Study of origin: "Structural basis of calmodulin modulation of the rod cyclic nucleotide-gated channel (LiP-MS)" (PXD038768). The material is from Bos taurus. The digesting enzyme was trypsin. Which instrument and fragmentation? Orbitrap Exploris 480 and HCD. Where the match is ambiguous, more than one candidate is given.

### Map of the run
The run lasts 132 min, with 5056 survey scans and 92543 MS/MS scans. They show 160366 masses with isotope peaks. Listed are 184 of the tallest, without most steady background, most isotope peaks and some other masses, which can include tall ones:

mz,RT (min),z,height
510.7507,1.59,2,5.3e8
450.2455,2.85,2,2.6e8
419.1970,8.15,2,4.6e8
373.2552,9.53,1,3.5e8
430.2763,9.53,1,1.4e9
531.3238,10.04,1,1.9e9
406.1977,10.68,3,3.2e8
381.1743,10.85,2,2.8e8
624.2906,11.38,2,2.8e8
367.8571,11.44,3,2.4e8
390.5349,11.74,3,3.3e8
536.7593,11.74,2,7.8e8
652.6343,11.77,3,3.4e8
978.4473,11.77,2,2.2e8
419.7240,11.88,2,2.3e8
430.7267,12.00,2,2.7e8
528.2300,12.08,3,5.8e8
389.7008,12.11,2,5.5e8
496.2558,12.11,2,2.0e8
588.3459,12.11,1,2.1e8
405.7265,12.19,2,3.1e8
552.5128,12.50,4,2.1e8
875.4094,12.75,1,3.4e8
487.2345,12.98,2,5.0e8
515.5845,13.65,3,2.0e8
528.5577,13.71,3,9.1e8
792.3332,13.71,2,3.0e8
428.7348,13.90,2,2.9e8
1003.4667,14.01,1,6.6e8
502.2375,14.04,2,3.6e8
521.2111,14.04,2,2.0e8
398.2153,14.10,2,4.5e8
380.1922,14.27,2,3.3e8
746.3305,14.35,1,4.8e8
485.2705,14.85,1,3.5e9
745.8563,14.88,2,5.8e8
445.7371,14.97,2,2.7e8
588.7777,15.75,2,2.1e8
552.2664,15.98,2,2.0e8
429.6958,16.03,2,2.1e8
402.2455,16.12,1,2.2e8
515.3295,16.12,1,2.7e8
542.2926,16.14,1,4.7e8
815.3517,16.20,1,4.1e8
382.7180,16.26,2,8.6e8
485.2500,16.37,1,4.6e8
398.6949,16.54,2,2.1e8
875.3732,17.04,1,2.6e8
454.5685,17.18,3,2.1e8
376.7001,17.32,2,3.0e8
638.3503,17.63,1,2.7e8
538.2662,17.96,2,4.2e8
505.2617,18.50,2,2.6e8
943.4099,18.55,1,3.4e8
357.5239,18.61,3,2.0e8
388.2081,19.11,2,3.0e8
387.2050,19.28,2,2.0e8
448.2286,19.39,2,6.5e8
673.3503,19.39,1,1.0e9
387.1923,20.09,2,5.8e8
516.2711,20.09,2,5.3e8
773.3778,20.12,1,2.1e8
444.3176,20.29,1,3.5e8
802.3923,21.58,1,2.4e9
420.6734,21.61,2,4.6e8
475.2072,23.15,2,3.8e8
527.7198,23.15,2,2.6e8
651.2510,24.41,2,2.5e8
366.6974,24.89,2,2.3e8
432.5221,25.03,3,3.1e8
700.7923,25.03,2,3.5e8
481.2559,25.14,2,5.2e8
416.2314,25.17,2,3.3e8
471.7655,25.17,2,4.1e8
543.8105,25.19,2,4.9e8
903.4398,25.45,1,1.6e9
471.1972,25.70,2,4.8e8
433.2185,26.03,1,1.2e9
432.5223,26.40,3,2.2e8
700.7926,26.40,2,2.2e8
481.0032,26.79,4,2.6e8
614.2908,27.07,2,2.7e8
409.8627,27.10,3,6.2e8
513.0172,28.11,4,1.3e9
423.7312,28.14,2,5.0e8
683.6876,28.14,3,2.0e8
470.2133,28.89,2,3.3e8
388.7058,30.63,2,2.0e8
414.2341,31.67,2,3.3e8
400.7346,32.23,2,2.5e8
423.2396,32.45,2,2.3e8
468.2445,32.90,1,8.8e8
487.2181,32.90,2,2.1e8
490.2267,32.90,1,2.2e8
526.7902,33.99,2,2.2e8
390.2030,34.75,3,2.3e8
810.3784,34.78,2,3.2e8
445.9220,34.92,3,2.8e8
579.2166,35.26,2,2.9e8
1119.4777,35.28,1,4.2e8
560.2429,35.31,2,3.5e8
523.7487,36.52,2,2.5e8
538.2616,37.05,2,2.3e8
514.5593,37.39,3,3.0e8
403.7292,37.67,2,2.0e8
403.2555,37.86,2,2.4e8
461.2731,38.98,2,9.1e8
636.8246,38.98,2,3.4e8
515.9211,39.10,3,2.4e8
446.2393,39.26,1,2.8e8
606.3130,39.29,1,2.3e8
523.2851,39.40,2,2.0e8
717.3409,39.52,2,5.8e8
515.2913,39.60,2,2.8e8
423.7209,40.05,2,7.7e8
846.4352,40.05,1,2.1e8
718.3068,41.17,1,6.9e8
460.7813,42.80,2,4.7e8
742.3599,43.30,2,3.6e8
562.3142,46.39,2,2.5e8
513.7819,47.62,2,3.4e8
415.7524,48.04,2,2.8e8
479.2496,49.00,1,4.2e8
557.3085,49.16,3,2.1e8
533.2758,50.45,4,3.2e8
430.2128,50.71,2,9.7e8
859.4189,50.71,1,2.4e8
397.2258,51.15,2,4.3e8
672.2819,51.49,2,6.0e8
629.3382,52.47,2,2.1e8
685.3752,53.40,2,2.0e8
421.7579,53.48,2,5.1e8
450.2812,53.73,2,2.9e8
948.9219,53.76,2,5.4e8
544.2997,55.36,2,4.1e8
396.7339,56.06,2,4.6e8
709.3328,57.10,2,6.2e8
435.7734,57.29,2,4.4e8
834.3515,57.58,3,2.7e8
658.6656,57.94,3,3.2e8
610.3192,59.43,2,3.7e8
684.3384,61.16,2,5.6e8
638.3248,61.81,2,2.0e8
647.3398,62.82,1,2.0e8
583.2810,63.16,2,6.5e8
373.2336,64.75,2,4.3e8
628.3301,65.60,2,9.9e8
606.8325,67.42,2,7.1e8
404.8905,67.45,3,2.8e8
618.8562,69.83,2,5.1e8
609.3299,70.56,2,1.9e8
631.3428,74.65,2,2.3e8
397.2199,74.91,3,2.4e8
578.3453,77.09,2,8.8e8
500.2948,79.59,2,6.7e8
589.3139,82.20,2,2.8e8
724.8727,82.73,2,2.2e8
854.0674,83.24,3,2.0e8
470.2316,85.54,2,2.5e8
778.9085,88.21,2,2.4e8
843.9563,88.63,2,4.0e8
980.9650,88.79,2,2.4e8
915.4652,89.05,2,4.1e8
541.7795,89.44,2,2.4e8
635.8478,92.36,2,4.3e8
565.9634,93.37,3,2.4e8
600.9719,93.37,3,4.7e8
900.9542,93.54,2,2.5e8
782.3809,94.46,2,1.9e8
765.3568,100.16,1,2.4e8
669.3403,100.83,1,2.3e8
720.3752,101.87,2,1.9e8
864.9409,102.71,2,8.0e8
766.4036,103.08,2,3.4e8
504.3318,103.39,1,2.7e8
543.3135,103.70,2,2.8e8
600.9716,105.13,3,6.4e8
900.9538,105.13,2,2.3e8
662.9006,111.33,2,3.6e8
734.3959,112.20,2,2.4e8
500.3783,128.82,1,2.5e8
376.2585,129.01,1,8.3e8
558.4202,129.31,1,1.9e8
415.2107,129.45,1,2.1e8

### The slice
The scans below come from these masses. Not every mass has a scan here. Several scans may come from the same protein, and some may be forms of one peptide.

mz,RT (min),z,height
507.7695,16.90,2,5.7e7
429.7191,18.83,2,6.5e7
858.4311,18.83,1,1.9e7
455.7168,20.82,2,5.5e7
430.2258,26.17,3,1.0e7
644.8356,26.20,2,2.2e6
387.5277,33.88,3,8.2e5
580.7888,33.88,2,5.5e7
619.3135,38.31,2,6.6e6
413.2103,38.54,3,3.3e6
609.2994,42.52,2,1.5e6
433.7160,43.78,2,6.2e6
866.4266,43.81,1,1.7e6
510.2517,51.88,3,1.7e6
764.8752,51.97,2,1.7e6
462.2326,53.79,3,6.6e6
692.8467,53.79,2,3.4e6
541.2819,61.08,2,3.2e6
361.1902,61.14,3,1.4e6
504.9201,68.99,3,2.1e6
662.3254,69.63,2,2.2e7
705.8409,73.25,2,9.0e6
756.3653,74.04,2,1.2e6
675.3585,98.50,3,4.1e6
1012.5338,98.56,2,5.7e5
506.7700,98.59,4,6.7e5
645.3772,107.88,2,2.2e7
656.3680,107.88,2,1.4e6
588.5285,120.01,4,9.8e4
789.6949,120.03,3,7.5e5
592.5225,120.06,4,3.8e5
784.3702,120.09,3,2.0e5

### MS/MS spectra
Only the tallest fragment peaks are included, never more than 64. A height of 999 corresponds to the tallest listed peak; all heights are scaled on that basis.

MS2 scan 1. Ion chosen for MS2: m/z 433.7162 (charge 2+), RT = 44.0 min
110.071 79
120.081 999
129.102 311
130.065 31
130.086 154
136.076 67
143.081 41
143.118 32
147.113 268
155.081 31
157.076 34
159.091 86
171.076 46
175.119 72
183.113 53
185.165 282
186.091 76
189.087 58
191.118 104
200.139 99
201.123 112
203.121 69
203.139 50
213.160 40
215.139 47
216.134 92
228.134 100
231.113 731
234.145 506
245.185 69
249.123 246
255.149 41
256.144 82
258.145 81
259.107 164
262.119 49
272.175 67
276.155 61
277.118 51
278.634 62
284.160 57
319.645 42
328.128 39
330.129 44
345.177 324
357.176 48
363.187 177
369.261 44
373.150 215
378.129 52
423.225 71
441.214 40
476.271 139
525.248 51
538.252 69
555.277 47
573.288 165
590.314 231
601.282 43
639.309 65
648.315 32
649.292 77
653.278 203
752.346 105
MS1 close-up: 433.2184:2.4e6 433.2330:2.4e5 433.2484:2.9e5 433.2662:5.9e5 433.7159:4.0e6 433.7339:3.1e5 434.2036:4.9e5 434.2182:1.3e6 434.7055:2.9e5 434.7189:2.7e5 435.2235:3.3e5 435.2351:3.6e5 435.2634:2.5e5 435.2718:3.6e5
Peptide call: EFNLESK - high, 99%
Identified fragments: imm F at 120.08, y(1)-H2O at 129.10, y(1)-NH3 at 130.09, y(1) at 147.11, internal-NL-CO at 200.14, y(2)-H2O at 216.13, internal-NL at 228.13, y(2) at 234.15, a(2) at 249.12, b(2)-H2O at 259.11, internal-FN at 262.12, b(2) at 277.12, y(3)-H2O at 345.18, internal-NLE at 357.18, y(3) at 363.19, b(3)-H2O at 373.15, y(4) at 476.27, y(5)-NH3 at 573.29, y(5) at 590.31

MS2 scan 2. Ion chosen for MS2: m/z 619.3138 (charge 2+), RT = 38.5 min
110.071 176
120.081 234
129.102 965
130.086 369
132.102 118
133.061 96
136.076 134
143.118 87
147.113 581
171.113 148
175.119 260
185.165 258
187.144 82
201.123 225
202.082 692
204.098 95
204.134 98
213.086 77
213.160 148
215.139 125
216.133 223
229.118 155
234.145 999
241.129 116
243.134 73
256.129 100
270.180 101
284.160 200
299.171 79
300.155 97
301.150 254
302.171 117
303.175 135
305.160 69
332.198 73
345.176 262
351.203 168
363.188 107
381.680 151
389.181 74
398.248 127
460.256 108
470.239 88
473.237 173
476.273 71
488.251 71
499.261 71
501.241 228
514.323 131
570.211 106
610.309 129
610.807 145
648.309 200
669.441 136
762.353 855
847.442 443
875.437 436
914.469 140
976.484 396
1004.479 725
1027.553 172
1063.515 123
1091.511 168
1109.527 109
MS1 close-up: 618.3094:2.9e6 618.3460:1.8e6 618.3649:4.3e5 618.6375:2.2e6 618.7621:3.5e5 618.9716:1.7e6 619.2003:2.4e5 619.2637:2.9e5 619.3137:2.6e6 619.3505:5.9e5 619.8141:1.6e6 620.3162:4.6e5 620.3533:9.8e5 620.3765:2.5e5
Compared with scan 1, this peptide measures about 371.20 Da heavier. The peaks in common include that scan's y(1), y(2), y(3) and y(4). Moved by the same mass: scan 1's b(2) to 648.31 (b(5) here).
Peptide call: TRNEFNLESK - high, 99%
Identified fragments: imm F at 120.08, y(1)-H2O at 129.10, y(1)-NH3 at 130.09, y(1) at 147.11, internal-LE-CO at 215.14, y(2)-H2O at 216.13, y(2) at 234.15, b(2)-NH3 at 241.13, internal-LE at 243.13, y(3)-H2O at 345.18, y(3) at 363.19, b(6)++ at 381.68, y(4) at 476.27, b(4) at 501.24, precursor-H2O++ at 610.31, precursor-H2O++ isotope at 610.81, b(5) at 648.31, b(6) at 762.35, a(7) at 847.44, b(7) at 875.44, a(8) at 976.48, b(8) at 1004.48, a(9) at 1063.52, b(9) at 1091.51

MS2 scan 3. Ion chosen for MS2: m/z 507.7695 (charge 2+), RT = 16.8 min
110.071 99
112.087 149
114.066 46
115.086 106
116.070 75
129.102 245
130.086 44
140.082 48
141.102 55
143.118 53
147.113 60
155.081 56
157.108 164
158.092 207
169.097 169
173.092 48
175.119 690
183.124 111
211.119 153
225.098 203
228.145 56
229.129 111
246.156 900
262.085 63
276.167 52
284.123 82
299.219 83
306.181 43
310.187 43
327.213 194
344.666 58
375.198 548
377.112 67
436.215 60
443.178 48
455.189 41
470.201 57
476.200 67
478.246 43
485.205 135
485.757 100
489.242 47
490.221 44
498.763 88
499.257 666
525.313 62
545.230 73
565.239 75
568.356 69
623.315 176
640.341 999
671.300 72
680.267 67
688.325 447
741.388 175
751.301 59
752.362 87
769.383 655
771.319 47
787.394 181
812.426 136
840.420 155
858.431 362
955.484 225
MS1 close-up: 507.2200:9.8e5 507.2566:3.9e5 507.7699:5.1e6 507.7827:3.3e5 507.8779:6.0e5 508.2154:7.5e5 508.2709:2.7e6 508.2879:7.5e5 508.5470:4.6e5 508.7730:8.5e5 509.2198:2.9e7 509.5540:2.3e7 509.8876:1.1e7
Peptide call: RAVPTDEAR - high, 99%
Identified fragments: imm R-NH3 at 112.09, y(1)-H2O at 157.11, y(1)-NH3 at 158.09, y(1) at 175.12, b(2)-NH3 at 211.12, b(2) at 228.15, y(2)-NH3 at 229.13, y(2) at 246.16, a(3) at 299.22, b(3)-NH3 at 310.19, b(3) at 327.21, y(6)++ at 344.67, y(3) at 375.20, internal-PTDE at 443.18, y(4) at 490.22, precursor-H2O++ at 498.76, precursor-NH3++ at 499.26, b(5) at 525.31, b(6)-NH3 at 623.32, b(6) at 640.34, y(6)-NH3 at 671.30, y(6) at 688.33, a(7) at 741.39, b(7)-NH3 at 752.36, b(7) at 769.38, y(7) at 787.39, a(8) at 812.43, b(8) at 840.42, y(8) at 858.43

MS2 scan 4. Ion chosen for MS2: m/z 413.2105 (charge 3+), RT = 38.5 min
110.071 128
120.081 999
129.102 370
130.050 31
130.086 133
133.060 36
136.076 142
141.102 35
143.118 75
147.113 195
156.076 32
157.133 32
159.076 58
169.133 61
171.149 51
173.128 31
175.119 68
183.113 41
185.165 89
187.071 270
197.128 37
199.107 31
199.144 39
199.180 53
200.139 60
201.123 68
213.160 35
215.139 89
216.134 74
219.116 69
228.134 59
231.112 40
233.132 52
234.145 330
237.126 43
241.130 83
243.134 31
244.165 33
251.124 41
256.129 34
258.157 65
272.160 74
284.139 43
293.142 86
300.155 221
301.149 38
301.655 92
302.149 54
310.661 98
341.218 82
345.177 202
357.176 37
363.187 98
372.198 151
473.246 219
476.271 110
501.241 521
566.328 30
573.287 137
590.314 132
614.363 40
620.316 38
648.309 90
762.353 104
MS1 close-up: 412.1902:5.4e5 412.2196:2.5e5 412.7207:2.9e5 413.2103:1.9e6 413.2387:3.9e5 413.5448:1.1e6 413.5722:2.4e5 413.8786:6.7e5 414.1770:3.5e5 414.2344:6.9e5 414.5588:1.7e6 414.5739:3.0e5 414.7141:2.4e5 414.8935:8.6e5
Same neutral mass as scan 2, at another charge and at about the same time. The peaks in common include that scan's b(4), b(5), b(6), y(1), y(2), y(3) and y(4).
Peptide call: TRNEFNLESK - high, 99%
Identified fragments: imm F at 120.08, y(1)-H2O at 129.10, y(1)-NH3 at 130.09, y(1) at 147.11, internal-NL-CO at 200.14, internal-LE-CO at 215.14, y(2)-H2O at 216.13, internal-NL at 228.13, y(2) at 234.15, b(2)-NH3 at 241.13, internal-LE at 243.13, b(4)++ at 251.12, b(2) at 258.16, y(3)-H2O at 345.18, internal-NLE at 357.18, y(3) at 363.19, b(3) at 372.20, a(4) at 473.25, y(4) at 476.27, b(4) at 501.24, y(5)-NH3 at 573.29, y(5) at 590.31, a(5) at 620.32, b(5) at 648.31, b(6) at 762.35

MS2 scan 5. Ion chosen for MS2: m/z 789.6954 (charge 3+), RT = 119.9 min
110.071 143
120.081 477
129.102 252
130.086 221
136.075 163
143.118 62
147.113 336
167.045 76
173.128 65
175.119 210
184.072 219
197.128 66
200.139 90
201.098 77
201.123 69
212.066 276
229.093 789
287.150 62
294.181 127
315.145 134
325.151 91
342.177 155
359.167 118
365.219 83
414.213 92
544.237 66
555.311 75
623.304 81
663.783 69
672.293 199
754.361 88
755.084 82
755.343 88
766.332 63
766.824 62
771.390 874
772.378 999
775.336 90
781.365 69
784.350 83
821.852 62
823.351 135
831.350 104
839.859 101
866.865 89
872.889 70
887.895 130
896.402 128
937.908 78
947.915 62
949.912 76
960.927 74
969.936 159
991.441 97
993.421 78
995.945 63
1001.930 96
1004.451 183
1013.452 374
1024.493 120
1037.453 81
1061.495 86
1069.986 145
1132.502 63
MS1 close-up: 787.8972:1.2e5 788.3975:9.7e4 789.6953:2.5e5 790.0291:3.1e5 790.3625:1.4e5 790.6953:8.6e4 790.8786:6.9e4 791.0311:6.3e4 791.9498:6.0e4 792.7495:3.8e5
Peptide call: NNLSFIETSALDSTNVEEAFK, carrying a potassium ion in place of a proton (+37.956 Da) at an undetermined site - fairly high, 90%
Identified fragments: imm F at 120.08, y(1)-H2O at 129.10, y(1)-NH3 at 130.09, y(1) at 147.11, internal-LS-CO at 173.13, a(2) at 201.10, internal-LS at 201.12, b(2)-NH3 at 212.07, b(2) at 229.09, y(2) at 294.18, b(3)-NH3 at 325.15, b(3) at 342.18, y(3) at 365.22, y(5) at 623.30, y(15)-NH3++ at 831.35, y(15)++ at 839.86, y(16)-NH3++ at 887.90, y(16)++ at 896.40, y(17)-H2O++ at 960.93, y(17)++ at 969.94, y(18)-H2O++ at 1004.45, y(18)++ at 1013.45, y(9) at 1024.49, y(19)-NH3++ at 1061.50, y(19)++ at 1069.99

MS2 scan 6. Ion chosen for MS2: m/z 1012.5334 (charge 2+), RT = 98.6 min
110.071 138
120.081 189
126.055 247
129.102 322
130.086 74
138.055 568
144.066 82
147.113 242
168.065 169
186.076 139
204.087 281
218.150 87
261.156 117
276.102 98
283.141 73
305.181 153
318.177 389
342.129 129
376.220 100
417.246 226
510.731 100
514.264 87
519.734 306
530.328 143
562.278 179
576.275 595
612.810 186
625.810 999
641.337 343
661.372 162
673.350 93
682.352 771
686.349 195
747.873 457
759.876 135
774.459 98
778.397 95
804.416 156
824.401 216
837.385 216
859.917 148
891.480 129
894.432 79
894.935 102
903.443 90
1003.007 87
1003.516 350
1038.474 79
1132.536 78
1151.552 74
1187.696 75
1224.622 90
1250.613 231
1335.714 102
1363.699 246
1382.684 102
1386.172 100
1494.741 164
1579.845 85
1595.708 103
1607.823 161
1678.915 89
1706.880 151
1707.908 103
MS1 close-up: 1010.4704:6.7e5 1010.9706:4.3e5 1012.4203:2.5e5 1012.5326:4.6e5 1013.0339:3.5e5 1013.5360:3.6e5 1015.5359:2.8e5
Peptide call: ELRDHADSNIVIMLVGNK - fairly high, 95%
Identified fragments: imm H at 110.07, y(1)-H2O at 129.10, y(1)-NH3 at 130.09, y(1) at 147.11, y(2) at 261.16, y(3) at 318.18, y(4) at 417.25, b(9)-H2O++ at 510.73, b(4) at 514.26, b(9)++ at 519.73, y(5) at 530.33, b(10)++ at 576.28, b(11)++ at 625.81, y(6) at 661.37, b(12)-H2O++ at 673.35, b(12)++ at 682.35, b(13)++ at 747.87, y(7) at 774.46, b(14)++ at 804.42, b(7) at 837.39, b(10) at 1151.55, b(11) at 1250.61, b(12) at 1363.70, b(13) at 1494.74, b(14) at 1607.82, b(15) at 1706.88

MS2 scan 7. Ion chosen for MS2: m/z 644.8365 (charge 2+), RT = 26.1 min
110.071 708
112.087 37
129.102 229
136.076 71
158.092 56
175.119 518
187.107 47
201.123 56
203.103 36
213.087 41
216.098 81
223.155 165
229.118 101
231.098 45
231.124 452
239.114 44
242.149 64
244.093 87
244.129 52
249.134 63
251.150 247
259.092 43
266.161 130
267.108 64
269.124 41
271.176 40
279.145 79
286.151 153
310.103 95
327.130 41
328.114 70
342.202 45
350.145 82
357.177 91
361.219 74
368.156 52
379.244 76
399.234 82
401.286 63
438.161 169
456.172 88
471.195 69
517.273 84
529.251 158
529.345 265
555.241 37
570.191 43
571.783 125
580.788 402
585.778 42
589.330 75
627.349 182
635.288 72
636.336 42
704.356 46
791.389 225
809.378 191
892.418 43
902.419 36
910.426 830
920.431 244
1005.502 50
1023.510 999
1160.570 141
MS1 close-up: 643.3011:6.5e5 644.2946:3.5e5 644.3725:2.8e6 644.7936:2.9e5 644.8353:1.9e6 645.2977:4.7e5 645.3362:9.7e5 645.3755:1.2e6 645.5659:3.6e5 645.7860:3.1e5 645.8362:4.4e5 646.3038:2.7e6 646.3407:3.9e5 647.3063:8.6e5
Peptide call: KHLTYENVER - high, 99%
Identified fragments: imm H at 110.07, imm R-NH3 at 112.09, imm Y at 136.08, y(1)-NH3 at 158.09, y(1) at 175.12, internal-VE-CO at 201.12, internal-EN-CO at 216.10, internal-HL-CO at 223.16, internal-VE at 229.12, internal-EN at 244.09, b(2)-NH3 at 249.13, internal-HL at 251.15, b(2) at 266.16, y(2)-H2O at 286.15, b(3) at 379.24, y(4) at 517.27, y(9)-H2O++ at 571.78, y(9)++ at 580.79, y(6) at 809.38, y(7)-H2O at 892.42, y(7) at 910.43, y(8)-H2O at 1005.50, y(8) at 1023.51, y(9) at 1160.57

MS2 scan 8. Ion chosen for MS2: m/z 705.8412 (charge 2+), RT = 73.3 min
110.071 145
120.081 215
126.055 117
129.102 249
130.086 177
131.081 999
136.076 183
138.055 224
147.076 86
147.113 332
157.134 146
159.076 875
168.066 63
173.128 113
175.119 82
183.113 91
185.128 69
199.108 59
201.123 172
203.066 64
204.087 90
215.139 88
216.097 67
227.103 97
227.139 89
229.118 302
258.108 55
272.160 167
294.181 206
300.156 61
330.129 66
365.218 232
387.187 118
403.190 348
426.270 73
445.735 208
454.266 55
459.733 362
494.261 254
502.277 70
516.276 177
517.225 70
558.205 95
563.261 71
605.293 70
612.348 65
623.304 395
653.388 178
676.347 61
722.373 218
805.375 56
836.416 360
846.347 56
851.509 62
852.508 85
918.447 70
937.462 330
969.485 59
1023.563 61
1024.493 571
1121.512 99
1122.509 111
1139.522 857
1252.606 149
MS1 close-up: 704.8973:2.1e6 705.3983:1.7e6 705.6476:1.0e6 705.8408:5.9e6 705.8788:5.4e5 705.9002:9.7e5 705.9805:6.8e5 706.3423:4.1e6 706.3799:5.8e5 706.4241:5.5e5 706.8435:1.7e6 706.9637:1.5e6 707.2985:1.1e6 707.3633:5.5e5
Relative to scan 5, this peptide measures about 956.40 Da lighter. Shared peaks include that scan's y(1), y(2), y(3), y(5) and y(9).
Peptide call: SALDSTNVEEAFK - high, 99%
Identified fragments: imm F at 120.08, y(1)-H2O at 129.10, y(1)-NH3 at 130.09, a(2) at 131.08, y(1) at 147.11, internal-AL-CO at 157.13, b(2) at 159.08, internal-AL at 185.13, internal-LD-CO at 201.12, internal-DS at 203.07, internal-TN at 216.10, internal-LD at 229.12, b(3) at 272.16, y(2) at 294.18, internal-ALD at 300.16, internal-EEA at 330.13, y(3) at 365.22, b(4) at 387.19, y(4) at 494.26, y(5)-H2O at 605.29, y(5) at 623.30, y(6) at 722.37, y(7) at 836.42, y(8) at 937.46, y(9) at 1024.49, y(10)-H2O at 1121.51, y(10)-H2O isotope at 1122.51, y(10) at 1139.52, y(11) at 1252.61

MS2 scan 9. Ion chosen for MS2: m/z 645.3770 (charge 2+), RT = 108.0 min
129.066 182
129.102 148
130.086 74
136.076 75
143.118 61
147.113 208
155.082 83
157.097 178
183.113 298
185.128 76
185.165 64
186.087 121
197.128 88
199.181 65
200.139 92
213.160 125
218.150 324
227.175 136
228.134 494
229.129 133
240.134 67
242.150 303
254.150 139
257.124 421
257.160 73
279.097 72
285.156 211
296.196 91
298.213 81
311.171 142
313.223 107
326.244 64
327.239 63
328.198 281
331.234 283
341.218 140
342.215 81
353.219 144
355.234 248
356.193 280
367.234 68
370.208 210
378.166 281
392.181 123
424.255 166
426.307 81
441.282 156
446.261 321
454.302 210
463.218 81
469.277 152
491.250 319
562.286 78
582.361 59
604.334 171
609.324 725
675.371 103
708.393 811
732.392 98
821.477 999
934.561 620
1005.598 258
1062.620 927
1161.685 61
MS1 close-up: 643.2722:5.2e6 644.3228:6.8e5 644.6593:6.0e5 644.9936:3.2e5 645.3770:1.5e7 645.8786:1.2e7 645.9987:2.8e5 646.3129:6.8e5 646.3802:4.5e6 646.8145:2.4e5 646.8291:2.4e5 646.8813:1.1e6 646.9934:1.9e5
Peptide call: GAVGALLVYDIAK - high, 99%
Identified fragments: b(2) at 129.07, y(1)-H2O at 129.10, y(1)-NH3 at 130.09, imm Y at 136.08, y(1) at 147.11, internal-VG at 157.10, internal-AL at 185.13, internal-LV-CO at 185.17, internal-LL-CO at 199.18, a(3) at 200.14, internal-LV at 213.16, y(2) at 218.15, internal-LL at 227.18, b(3) at 228.13, internal-GAL at 242.15, a(4) at 257.16, internal-YD at 279.10, b(4) at 285.16, internal-ALL at 298.21, y(3)-H2O at 313.22, internal-LLV at 326.24, a(5) at 328.20, y(3) at 331.23, internal-VGAL at 341.22, internal-GALL at 355.23, b(5) at 356.19, internal-VYD at 378.17, internal-YDI at 392.18, a(6) at 441.28, y(4) at 446.26, internal-YDIA at 463.22, b(6) at 469.28, internal-LVYD at 491.25, b(7) at 582.36, y(5) at 609.32, y(6) at 708.39, y(7) at 821.48, y(8) at 934.56, y(9) at 1005.60, y(10) at 1062.62, y(11) at 1161.69

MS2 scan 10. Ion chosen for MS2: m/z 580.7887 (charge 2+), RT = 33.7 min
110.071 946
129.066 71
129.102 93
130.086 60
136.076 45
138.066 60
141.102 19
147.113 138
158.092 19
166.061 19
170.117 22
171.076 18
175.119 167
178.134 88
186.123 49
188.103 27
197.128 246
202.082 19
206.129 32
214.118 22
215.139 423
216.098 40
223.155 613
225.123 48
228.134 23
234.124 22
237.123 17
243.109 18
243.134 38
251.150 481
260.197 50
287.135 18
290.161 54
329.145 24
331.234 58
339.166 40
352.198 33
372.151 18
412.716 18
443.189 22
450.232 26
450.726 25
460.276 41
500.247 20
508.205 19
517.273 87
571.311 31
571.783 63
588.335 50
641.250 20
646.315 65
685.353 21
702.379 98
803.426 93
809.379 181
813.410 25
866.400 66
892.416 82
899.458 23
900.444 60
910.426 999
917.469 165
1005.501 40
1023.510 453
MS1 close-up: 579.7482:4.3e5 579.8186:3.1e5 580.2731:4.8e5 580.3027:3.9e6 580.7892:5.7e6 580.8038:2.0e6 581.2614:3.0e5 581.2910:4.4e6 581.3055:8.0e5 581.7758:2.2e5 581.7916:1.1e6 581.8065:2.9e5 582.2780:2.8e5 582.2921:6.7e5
Compared with scan 7, the neutral mass is about 128.10 Da lighter. The peaks in common include that scan's y(1), y(4), y(6), y(7) and y(8). Moved by the same mass: scan 7's b(3) to 251.15 (b(2) here).
Peptide call: HLTYENVER - high, 99%
Identified fragments: imm H at 110.07, imm Y at 136.08, y(1)-NH3 at 158.09, y(1) at 175.12, internal-NV-CO at 186.12, internal-LT-H2O at 197.13, internal-NV at 214.12, internal-LT at 215.14, a(2) at 223.16, b(2) at 251.15, y(2)-NH3 at 287.14, b(3) at 352.20, y(4)-NH3 at 500.25, internal-TYEN at 508.21, y(4) at 517.27, precursor-H2O++ at 571.78, y(5) at 646.32, y(6) at 809.38, y(7)-H2O at 892.42, y(7) at 910.43, y(8)-H2O at 1005.50, y(8) at 1023.51
Apparently also in the isolation window: EINTNQEALK [z=2] - y(1) at 147.11, b(2) at 243.13, y(2) at 260.20, y(3) at 331.23, y(4) at 460.28, y(5) at 588.34, y(6) at 702.38, y(7) at 803.43, y(8) at 917.47

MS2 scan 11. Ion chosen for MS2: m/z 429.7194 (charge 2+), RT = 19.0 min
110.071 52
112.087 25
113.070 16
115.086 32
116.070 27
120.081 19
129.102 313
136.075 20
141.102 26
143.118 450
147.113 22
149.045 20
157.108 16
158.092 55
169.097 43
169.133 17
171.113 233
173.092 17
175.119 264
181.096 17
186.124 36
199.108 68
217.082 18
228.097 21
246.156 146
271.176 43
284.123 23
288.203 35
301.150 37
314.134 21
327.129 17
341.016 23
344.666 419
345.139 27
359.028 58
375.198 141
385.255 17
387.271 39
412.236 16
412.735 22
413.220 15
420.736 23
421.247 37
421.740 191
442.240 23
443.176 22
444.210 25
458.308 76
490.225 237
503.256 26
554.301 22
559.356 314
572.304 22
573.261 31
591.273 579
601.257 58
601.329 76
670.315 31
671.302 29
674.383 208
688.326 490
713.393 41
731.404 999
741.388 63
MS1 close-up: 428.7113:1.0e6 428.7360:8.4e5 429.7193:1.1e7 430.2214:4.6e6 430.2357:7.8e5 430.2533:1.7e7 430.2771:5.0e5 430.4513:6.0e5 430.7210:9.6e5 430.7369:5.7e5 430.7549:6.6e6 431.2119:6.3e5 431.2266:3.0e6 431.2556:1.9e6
Compared with scan 3, the neutral mass is about 156.10 Da lighter. The peaks in common include that scan's y(1), y(2), y(3), y(4), y(6) and y(6)++. Shifted by that mass: scan 3's b(3) to 171.11 (b(2) here).
Peptide call: AVPTDEAR - high, 99%
Identified fragments: imm R-NH3 at 112.09, a(2) at 143.12, y(1)-H2O at 157.11, y(1)-NH3 at 158.09, b(2) at 171.11, y(1) at 175.12, internal-PT-H2O at 181.10, internal-PT at 199.11, internal-TD at 217.08, y(2) at 246.16, internal-PTD at 314.13, y(6)++ at 344.67, y(3) at 375.20, internal-PTDE at 443.18, y(4) at 490.23, y(5)-H2O at 573.26, y(5) at 591.27, y(6)-H2O at 670.32, y(6)-NH3 at 671.30, y(6) at 688.33

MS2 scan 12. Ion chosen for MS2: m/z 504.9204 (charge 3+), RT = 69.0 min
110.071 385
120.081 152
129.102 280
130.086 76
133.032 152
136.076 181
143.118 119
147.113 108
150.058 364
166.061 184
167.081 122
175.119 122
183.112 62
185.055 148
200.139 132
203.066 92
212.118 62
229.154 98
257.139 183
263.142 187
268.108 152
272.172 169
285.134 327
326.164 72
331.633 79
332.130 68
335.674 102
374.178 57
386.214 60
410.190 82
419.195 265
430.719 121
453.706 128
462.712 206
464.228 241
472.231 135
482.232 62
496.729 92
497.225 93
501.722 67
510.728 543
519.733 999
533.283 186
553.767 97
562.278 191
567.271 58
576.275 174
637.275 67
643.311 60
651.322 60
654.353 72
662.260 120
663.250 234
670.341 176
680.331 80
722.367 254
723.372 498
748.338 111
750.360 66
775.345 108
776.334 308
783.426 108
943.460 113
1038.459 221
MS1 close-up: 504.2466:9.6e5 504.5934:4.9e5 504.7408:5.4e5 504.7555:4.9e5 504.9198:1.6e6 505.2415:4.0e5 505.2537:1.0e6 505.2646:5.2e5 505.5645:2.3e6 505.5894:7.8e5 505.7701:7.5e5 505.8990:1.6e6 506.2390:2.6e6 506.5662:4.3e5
Compared with scan 6, this peptide measures about 511.31 Da lighter. The peaks in common include that scan's b(9)++ and b(10)++. Shifted by that mass: that scan's y(6) to 150.06 (y(1) here), y(7) to 263.14 (y(2) here).
Peptide call: ELRDHADSNIVIM - high, 99%
Identified fragments: imm H at 110.07, y(1) at 150.06, y(2) at 263.14, b(5)++ at 326.16, b(7)-H2O++ at 410.19, b(7)++ at 419.20, b(8)-H2O++ at 453.71, b(8)++ at 462.71, b(9)-H2O++ at 510.73, b(9)++ at 519.73, b(10)-H2O++ at 567.27, b(10)++ at 576.28, b(5) at 651.32, b(9) at 1038.46

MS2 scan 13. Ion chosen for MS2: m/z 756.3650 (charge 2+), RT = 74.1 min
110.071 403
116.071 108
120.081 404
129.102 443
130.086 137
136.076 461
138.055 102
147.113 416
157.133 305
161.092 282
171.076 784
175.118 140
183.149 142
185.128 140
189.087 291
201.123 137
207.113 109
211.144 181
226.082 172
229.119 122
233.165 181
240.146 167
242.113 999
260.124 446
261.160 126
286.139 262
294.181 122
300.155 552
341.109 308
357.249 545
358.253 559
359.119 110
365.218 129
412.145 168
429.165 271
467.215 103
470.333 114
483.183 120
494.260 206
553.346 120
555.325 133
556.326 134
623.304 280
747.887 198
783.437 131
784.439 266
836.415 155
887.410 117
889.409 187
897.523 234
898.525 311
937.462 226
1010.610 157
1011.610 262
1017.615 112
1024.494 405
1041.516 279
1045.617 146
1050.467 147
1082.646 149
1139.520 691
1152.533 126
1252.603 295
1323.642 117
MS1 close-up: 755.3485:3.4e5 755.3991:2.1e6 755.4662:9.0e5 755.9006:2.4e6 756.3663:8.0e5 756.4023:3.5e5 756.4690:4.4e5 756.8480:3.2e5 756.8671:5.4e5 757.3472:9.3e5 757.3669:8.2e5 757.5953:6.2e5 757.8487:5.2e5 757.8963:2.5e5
Compared with scan 8, the neutral mass is about 101.05 Da heavier. The peaks in common include that scan's y(3), y(4), y(5), y(7), y(8), y(9), y(10) and y(11). Moved by the same mass: scan 8's b(2) to 260.12 (b(3) here).
Peptide call: TSALDSTNVEEAFK - high, 99%
Identified fragments: imm F at 120.08, y(1)-H2O at 129.10, y(1)-NH3 at 130.09, y(1) at 147.11, internal-AL-CO at 157.13, a(2) at 161.09, b(2)-H2O at 171.08, internal-AL at 185.13, b(2) at 189.09, internal-LD-CO at 201.12, internal-LD at 229.12, b(3)-H2O at 242.11, b(3) at 260.12, y(2) at 294.18, internal-ALD at 300.16, y(3) at 365.22, y(4) at 494.26, y(5) at 623.30, y(7) at 836.42, y(8) at 937.46, y(9) at 1024.49, y(10) at 1139.52, y(11) at 1252.60, y(12) at 1323.64

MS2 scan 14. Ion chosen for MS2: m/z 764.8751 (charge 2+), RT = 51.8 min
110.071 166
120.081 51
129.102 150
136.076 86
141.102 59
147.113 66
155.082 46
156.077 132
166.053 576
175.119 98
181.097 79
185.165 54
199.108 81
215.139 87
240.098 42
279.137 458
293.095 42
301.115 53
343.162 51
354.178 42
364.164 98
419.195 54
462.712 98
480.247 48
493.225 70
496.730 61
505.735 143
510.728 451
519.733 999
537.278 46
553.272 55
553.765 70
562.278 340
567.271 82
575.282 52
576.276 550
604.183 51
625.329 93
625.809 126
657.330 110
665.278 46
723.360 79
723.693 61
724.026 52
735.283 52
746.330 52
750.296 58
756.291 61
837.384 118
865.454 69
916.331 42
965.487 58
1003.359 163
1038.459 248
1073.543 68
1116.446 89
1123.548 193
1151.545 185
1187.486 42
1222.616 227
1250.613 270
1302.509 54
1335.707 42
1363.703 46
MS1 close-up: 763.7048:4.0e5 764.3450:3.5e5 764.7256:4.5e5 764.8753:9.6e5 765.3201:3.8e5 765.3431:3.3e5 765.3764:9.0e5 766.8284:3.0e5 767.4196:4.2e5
Against scan 12, this peptide measures about 16.00 Da heavier. Recurring here: scan 12's b(7)++, b(8)++, b(9), b(9)++ and b(10)++. Shifted by that mass: scan 12's y(1) to 166.05, y(2) to 279.14.
Peptide call: ELRDHADSNIVIM[Oxidation] - high, 99%
Identified fragments: imm H at 110.07, y(1) at 166.05, a(2) at 215.14, y(2) at 279.14, b(7)++ at 419.20, b(8)++ at 462.71, b(9)-H2O++ at 510.73, b(9)++ at 519.73, b(10)-H2O++ at 567.27, b(10)++ at 576.28, b(11)++ at 625.81, b(7) at 837.38, b(9) at 1038.46, a(10) at 1123.55, b(10) at 1151.55, a(11) at 1222.62, b(11) at 1250.61, a(12) at 1335.71, b(12) at 1363.70

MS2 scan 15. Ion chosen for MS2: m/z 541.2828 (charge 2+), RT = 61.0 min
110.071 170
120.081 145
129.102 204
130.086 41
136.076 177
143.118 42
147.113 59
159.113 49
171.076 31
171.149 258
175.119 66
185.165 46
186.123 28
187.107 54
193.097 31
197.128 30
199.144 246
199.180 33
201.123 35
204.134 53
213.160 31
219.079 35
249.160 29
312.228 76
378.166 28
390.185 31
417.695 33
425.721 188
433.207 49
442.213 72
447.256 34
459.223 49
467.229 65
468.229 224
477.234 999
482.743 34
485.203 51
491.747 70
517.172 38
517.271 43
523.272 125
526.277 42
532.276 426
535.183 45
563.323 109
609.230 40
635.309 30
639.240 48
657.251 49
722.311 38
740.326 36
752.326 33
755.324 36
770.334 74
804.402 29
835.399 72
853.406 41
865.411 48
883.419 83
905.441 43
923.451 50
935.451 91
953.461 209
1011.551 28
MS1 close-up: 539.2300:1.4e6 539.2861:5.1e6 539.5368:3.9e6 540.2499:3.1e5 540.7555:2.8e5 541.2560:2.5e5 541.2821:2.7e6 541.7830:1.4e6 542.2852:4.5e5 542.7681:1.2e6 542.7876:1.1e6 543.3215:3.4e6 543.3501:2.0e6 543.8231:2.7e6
Peptide call: VVLIGDSGVGK with a calcium ion in place of two protons (+37.947 Da); the site is not settled - fairly high, 90%
Identified fragments: y(1)-H2O at 129.10, y(1)-NH3 at 130.09, y(1) at 147.11, a(2) at 171.15, y(2)-H2O at 186.12, y(2)-NH3 at 187.11, b(2) at 199.14, y(2) at 204.13, b(3) at 312.23, y(9)-H2O++ at 433.21, y(9)++ at 442.21, y(5) at 447.26, y(10)-H2O++ at 482.74, y(10)++ at 491.75, precursor-H2O++ at 532.28, b(6) at 635.31, y(7)-H2O at 639.24, y(7) at 657.25, y(8)-H2O at 752.33, y(8) at 770.33, y(9)-H2O at 865.41, y(9) at 883.42, b(10) at 935.45

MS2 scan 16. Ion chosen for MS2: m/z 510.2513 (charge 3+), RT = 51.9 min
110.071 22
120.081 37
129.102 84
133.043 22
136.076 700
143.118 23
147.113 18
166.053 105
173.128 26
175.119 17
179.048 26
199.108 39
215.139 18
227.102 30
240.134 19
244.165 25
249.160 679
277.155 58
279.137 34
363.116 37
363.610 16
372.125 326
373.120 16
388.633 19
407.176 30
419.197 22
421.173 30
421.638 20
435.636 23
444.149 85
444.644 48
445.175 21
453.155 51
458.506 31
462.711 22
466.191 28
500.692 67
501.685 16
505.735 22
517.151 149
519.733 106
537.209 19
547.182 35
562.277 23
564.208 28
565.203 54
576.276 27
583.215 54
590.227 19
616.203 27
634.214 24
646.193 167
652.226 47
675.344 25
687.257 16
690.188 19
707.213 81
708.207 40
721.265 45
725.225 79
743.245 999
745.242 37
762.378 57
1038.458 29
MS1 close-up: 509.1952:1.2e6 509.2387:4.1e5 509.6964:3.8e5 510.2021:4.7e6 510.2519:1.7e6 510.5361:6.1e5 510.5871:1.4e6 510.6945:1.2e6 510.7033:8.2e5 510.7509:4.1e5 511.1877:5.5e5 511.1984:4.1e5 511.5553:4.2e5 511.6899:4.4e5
Same neutral mass as scan 14, in a different charge state and at about the same time. The peaks in common include that scan's b(7)++, b(8)++, b(9), b(9)++, b(10)++, y(1) and y(2).
Peptide call: ELRDHADSNIVIM[Oxidation] - low, 60%
Identified fragments: imm H at 110.07, y(1) at 166.05, a(2) at 215.14, y(2) at 279.14, b(7)++ at 419.20, b(8)++ at 462.71, b(9)++ at 519.73, b(10)++ at 576.28, y(6)-NH3 at 675.34, b(9) at 1038.46

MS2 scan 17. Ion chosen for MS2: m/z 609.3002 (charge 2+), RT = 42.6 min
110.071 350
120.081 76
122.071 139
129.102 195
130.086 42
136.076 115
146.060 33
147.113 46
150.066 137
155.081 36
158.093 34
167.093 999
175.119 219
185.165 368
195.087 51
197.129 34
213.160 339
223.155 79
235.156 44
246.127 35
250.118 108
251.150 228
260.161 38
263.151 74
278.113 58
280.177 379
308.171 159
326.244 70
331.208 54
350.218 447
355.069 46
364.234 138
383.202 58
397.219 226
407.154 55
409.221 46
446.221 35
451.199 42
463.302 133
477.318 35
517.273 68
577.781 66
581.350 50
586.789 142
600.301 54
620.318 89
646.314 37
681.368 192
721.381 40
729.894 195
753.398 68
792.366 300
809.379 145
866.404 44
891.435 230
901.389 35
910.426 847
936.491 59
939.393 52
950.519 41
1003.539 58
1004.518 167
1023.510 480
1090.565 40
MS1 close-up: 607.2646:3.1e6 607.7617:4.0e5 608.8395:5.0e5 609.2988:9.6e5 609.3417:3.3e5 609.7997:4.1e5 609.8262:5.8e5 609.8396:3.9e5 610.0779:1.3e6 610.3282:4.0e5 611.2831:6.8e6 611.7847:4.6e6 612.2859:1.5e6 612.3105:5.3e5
Against scan 10, the neutral mass is about 57.02 Da heavier. Shared peaks include scan 10's y(1), y(4), y(5), y(6), y(7) and y(8). Moved by the same mass: that scan's b(2) to 308.17, b(3) to 409.22.
Peptide call: H[Carbamidomethyl]LTYENVER - medium, 80% / [Carbamidomethyl]-HLTYENVER - very low, 10%
Positional isomers that this scan does not fully resolve.
Identified fragments, assuming the first: imm H at 110.07, imm Y at 136.08, y(1)-NH3 at 158.09, a(1) at 167.09, y(1) at 175.12, a(2) at 280.18, b(2) at 308.17, internal-YEN at 407.15, b(3) at 409.22, y(4) at 517.27, y(5) at 646.31, y(6) at 809.38, y(7) at 910.43, y(8) at 1023.51

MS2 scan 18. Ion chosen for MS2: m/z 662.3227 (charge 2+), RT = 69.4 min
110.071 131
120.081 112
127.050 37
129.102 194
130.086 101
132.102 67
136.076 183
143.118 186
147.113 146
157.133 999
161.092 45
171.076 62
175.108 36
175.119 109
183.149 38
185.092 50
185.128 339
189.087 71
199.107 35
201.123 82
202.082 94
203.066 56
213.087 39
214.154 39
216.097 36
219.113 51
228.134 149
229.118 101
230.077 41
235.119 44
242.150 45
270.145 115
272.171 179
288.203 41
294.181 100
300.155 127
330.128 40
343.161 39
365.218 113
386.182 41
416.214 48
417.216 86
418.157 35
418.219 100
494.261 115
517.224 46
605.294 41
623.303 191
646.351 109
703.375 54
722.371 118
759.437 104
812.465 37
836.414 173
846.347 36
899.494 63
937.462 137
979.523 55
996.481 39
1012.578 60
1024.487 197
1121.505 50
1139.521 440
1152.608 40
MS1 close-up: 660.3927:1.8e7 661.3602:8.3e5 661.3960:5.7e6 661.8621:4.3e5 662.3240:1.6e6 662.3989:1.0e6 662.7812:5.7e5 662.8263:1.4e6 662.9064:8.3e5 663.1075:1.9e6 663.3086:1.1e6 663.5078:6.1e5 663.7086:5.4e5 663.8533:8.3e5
Against scan 8, this peptide measures about 87.04 Da lighter. Recurring here: scan 8's y(3), y(4), y(5), y(6), y(7), y(8), y(9) and y(10). Shifted by that mass: that scan's b(3) to 185.13 (b(2) here), b(4) to 300.16 (b(3) here).
Peptide call: ALDSTNVEEAFK - high, 99%
Identified fragments: imm F at 120.08, y(1)-H2O at 129.10, y(1)-NH3 at 130.09, y(1) at 147.11, a(2) at 157.13, internal-ST-CO at 161.09, internal-ST-H2O at 171.08, b(2) at 185.13, internal-ST at 189.09, internal-LD-CO at 201.12, internal-DS at 203.07, internal-TN at 216.10, internal-AF at 219.11, internal-LD at 229.12, y(2) at 294.18, b(3) at 300.16, internal-EEA at 330.13, internal-NVE at 343.16, y(3) at 365.22, internal-DSTN at 418.16, y(4) at 494.26, y(5)-H2O at 605.29, y(5) at 623.30, y(6) at 722.37, y(7) at 836.41, y(8) at 937.46, y(9) at 1024.49, y(10)-H2O at 1121.51, y(10) at 1139.52

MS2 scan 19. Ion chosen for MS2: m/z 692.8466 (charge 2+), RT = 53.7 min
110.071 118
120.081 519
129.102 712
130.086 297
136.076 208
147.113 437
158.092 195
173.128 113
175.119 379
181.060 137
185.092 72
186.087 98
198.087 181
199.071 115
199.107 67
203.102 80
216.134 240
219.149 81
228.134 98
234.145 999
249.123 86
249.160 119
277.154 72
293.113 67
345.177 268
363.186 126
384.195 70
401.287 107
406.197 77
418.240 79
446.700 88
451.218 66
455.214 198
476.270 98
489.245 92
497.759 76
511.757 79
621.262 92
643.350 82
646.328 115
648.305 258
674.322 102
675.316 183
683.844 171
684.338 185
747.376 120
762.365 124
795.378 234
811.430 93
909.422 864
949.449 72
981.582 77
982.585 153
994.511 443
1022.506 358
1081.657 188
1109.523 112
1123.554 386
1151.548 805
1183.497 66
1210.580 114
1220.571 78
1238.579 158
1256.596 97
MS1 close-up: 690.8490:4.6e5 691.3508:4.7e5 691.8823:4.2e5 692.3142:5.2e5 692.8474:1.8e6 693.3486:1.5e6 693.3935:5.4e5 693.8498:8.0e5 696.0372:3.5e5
Relative to scan 2, this peptide measures about 147.07 Da heavier. The peaks in common include that scan's y(1), y(2), y(3) and y(4). Moved by the same mass, divided by the ion's charge: scan 2's b(4) to 648.31 (b(5) here), b(5) to 795.38 (b(6) here), b(6) to 909.42 (b(7) here), b(6)++ to 455.21 (b(7)++ here), b(7) to 1022.51 (b(8) here).
Peptide call: FTRNEFNLESK - high, 99%
Identified fragments: imm F at 120.08, y(1)-H2O at 129.10, y(1)-NH3 at 130.09, y(1) at 147.11, y(2)-H2O at 216.13, internal-NL at 228.13, y(2) at 234.15, b(2) at 249.12, y(3)-H2O at 345.18, y(3) at 363.19, b(7)-NH3++ at 446.70, b(7)++ at 455.21, y(4) at 476.27, b(8)++ at 511.76, b(5) at 648.31, precursor-H2O++ at 683.84, precursor-NH3++ at 684.34, b(6) at 795.38, b(7) at 909.42, a(8) at 994.51, b(8) at 1022.51, a(9) at 1123.55, b(9) at 1151.55, a(10) at 1210.58, b(10)-H2O at 1220.57, b(10) at 1238.58

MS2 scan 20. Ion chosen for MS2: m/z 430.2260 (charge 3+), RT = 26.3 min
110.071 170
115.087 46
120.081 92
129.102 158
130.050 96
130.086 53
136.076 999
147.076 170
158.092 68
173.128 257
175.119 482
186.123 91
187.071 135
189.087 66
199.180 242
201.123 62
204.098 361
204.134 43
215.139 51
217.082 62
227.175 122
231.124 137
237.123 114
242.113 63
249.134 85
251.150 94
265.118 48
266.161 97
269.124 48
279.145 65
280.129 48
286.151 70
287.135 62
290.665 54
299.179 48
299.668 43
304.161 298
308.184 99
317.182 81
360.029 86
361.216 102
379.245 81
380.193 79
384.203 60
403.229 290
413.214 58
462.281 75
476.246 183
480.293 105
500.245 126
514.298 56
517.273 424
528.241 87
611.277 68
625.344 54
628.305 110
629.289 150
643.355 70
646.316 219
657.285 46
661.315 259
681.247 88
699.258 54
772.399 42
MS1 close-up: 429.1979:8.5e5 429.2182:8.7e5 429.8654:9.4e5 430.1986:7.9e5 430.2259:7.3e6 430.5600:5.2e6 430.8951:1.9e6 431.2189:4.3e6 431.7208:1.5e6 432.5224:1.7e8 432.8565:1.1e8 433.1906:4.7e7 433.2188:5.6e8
Same neutral mass as scan 7, in a different charge state and at about the same time. Recurring here: scan 7's b(2), b(3), y(1) and y(4).
Peptide call: KHLTYENVER - high, 99%
Identified fragments: imm H at 110.07, imm Y at 136.08, y(1)-NH3 at 158.09, y(1) at 175.12, internal-LT at 215.14, internal-TY-CO at 237.12, b(2)-NH3 at 249.13, internal-HL at 251.15, internal-TY at 265.12, b(2) at 266.16, y(2)-H2O at 286.15, y(2)-NH3 at 287.14, y(2) at 304.16, b(3) at 379.25, y(3) at 403.23, b(4)-H2O at 462.28, b(4) at 480.29, y(4)-NH3 at 500.25, y(4) at 517.27, b(5)-H2O at 625.34, y(5)-H2O at 628.31, y(5)-NH3 at 629.29, b(5) at 643.36, y(5) at 646.32, b(6) at 772.40

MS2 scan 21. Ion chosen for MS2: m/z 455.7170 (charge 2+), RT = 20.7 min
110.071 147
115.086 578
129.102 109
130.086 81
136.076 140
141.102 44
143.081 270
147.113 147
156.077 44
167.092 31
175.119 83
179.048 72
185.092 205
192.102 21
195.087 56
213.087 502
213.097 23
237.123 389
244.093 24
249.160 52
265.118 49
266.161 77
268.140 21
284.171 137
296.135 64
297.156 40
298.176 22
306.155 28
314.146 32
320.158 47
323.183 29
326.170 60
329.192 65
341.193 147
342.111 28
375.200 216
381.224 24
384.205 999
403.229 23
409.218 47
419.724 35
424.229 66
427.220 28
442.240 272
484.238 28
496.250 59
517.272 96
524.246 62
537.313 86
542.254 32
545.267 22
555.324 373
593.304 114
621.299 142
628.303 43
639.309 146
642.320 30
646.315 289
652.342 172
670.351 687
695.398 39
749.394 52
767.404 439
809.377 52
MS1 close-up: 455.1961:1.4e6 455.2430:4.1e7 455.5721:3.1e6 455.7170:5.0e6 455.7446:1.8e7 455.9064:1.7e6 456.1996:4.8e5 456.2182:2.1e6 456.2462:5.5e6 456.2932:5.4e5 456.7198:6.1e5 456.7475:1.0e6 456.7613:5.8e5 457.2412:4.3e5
Against scan 10, the neutral mass is about 250.14 Da lighter. Recurring here: scan 10's y(1), y(4), y(5) and y(6).
Peptide call: TYENVER - medium, 75%
Identified fragments: imm Y at 136.08, y(1) at 175.12, a(2) at 237.12, b(2) at 265.12, y(3) at 403.23, y(4) at 517.27, y(5)-H2O at 628.30, y(5) at 646.32, y(6) at 809.38

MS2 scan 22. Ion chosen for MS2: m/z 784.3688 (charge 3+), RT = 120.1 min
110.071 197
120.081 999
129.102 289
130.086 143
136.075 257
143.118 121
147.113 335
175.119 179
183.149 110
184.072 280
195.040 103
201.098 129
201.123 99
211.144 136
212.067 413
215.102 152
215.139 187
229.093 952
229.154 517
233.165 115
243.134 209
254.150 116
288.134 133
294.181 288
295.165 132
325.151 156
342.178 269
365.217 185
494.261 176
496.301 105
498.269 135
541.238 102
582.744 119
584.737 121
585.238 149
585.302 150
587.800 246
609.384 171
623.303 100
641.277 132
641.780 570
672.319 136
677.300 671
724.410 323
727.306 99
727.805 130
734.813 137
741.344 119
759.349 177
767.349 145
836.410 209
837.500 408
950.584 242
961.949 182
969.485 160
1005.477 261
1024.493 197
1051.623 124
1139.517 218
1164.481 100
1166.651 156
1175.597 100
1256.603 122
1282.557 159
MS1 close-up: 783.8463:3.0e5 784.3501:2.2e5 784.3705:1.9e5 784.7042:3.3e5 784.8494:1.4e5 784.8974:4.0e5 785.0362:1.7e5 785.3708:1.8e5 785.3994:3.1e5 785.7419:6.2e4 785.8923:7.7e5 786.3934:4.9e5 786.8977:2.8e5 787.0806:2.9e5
Compared with scan 5, this peptide measures about 15.98 Da lighter. Recurring here: scan 5's b(2), b(3), y(1), y(2), y(3), y(5) and y(9). Shifted by that mass, divided by the ion's charge: scan 5's y(17)++ to 961.95, y(18)++ to 1005.48.
Peptide call: NNLSFIETSALDSTNVEEAFK, carrying a sodium ion in place of a proton (+21.982 Da) at an undetermined site - fairly high, 90%
Identified fragments: imm F at 120.08, y(1)-H2O at 129.10, y(1)-NH3 at 130.09, y(1) at 147.11, a(2) at 201.10, b(2)-NH3 at 212.07, b(2) at 229.09, y(2) at 294.18, b(3)-NH3 at 325.15, b(3) at 342.18, y(3) at 365.22, y(4) at 494.26, y(5) at 623.30, y(7) at 836.41, y(17)++ at 961.95, y(18)++ at 1005.48, y(9) at 1024.49, y(10) at 1139.52

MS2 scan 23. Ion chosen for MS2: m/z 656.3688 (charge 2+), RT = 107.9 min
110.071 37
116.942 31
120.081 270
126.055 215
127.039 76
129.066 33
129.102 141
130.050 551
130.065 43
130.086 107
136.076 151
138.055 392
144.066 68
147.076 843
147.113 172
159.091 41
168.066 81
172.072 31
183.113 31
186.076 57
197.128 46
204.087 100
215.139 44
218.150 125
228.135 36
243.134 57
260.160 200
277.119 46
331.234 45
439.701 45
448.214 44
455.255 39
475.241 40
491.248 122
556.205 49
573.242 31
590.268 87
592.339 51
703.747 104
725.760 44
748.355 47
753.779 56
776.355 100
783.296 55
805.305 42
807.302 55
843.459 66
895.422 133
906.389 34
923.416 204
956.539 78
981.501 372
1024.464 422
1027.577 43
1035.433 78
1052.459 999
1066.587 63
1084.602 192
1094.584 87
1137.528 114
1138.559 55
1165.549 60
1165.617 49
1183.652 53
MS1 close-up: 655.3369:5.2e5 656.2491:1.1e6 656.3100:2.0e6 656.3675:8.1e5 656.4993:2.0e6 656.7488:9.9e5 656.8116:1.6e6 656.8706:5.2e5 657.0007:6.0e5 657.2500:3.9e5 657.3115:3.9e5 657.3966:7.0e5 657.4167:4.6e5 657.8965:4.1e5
Against scan 9, the neutral mass is about 21.98 Da heavier. Recurring here: scan 9's b(2), b(3), y(1), y(2) and y(3). Moved by the same mass: that scan's y(7) to 843.46, y(8) to 956.54, y(9) to 1027.58, y(10) to 1084.60.
Peptide call: GAVGALLVYDIAK + a sodium ion in place of a proton (+21.982 Da) (site open) - fairly high, 90%
Identified fragments: b(2) at 129.07, y(1)-H2O at 129.10, y(1)-NH3 at 130.09, imm Y at 136.08, y(1) at 147.11, y(2) at 218.15, b(3) at 228.14, y(3) at 331.23, y(11)++ at 592.34, y(7) at 843.46, y(8) at 956.54, b(10) at 981.50, y(9) at 1027.58, y(10)-H2O at 1066.59, y(10) at 1084.60, b(11) at 1094.58, b(12) at 1165.62

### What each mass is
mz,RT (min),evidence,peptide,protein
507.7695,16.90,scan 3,RAVPTDEAR,RAB11B (or a close relative)
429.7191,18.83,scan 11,AVPTDEAR,RAB11B (or a close relative)
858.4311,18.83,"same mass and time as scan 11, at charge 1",AVPTDEAR,RAB11B (or a close relative)
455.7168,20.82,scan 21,TYENVER (uncertain),"RAB11B (or a close relative), if the peptide is right"
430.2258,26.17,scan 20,KHLTYENVER,RAB11B (or a close relative)
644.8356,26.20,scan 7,KHLTYENVER,RAB11B (or a close relative)
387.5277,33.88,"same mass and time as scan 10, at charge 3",HLTYENVER,RAB11B (or a close relative)
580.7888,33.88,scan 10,HLTYENVER,RAB11B (or a close relative)
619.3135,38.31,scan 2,TRNEFNLESK,RAB11B (or a close relative)
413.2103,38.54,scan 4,TRNEFNLESK,RAB11B (or a close relative)
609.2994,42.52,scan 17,H[Carbamidomethyl]LTYENVER (site uncertain),RAB11B (or a close relative)
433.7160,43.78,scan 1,EFNLESK,RAB11B (or a close relative)
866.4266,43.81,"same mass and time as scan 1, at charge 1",EFNLESK,RAB11B (or a close relative)
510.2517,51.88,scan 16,ELRDHADSNIVIM[Oxidation] (uncertain),"RAB11B (or a close relative), if the peptide is right"
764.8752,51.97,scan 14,ELRDHADSNIVIM[Oxidation],RAB11B (or a close relative)
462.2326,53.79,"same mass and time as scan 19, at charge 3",FTRNEFNLESK,RAB11B (or a close relative)
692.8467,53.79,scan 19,FTRNEFNLESK,RAB11B (or a close relative)
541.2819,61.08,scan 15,VVLIGDSGVGK with a calcium ion in place of two protons (+37.947 Da) (unlocalised),RAB11B (or a close relative)
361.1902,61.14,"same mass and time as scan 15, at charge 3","VVLIGDSGVGK and a calcium ion in place of two protons (+37.947 Da), position not fixed by the fragments",RAB11B (or a close relative)
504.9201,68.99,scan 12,ELRDHADSNIVIM,RAB11B (or a close relative)
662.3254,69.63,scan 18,ALDSTNVEEAFK,RAB11B
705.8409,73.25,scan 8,SALDSTNVEEAFK,RAB11B
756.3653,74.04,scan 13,TSALDSTNVEEAFK,RAB11B
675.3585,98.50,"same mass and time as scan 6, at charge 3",ELRDHADSNIVIMLVGNK,RAB11B (or a close relative)
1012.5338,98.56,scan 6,ELRDHADSNIVIMLVGNK,RAB11B (or a close relative)
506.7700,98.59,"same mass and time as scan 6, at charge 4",ELRDHADSNIVIMLVGNK,RAB11B (or a close relative)
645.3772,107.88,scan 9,GAVGALLVYDIAK,RAB11B (or a close relative)
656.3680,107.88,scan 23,"GAVGALLVYDIAK plus a sodium ion in place of a proton (+21.982 Da), site not determined",RAB11B (or a close relative)
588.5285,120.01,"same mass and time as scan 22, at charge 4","NNLSFIETSALDSTNVEEAFK, carrying a sodium ion in place of a proton (+21.982 Da) at an undetermined site",RAB11B
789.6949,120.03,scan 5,NNLSFIETSALDSTNVEEAFK + a potassium ion in place of a proton (+37.956 Da) (site open),RAB11B
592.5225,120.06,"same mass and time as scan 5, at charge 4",NNLSFIETSALDSTNVEEAFK + a potassium ion in place of a proton (+37.956 Da) (site open),RAB11B
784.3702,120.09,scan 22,NNLSFIETSALDSTNVEEAFK with a sodium ion in place of a proton (+21.982 Da); the site is not settled,RAB11B

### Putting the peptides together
- Scans 1, 2, 3, 4, 5, 6, 7, 8, 9, 10, 11, 12, 13, 14, 15, 17, 18, 19, 20, 22 and 23: 15 peptides of Ras-related protein Rab-11B (RAB11B, Q3MHP2). These scans cover residues 14-24, 31-41, 83-104, 108-125, 132-140 and 146-166 of its 218 residues. 11 of the peptides could also come from a close relative. Scans 16 and 21 may belong here too.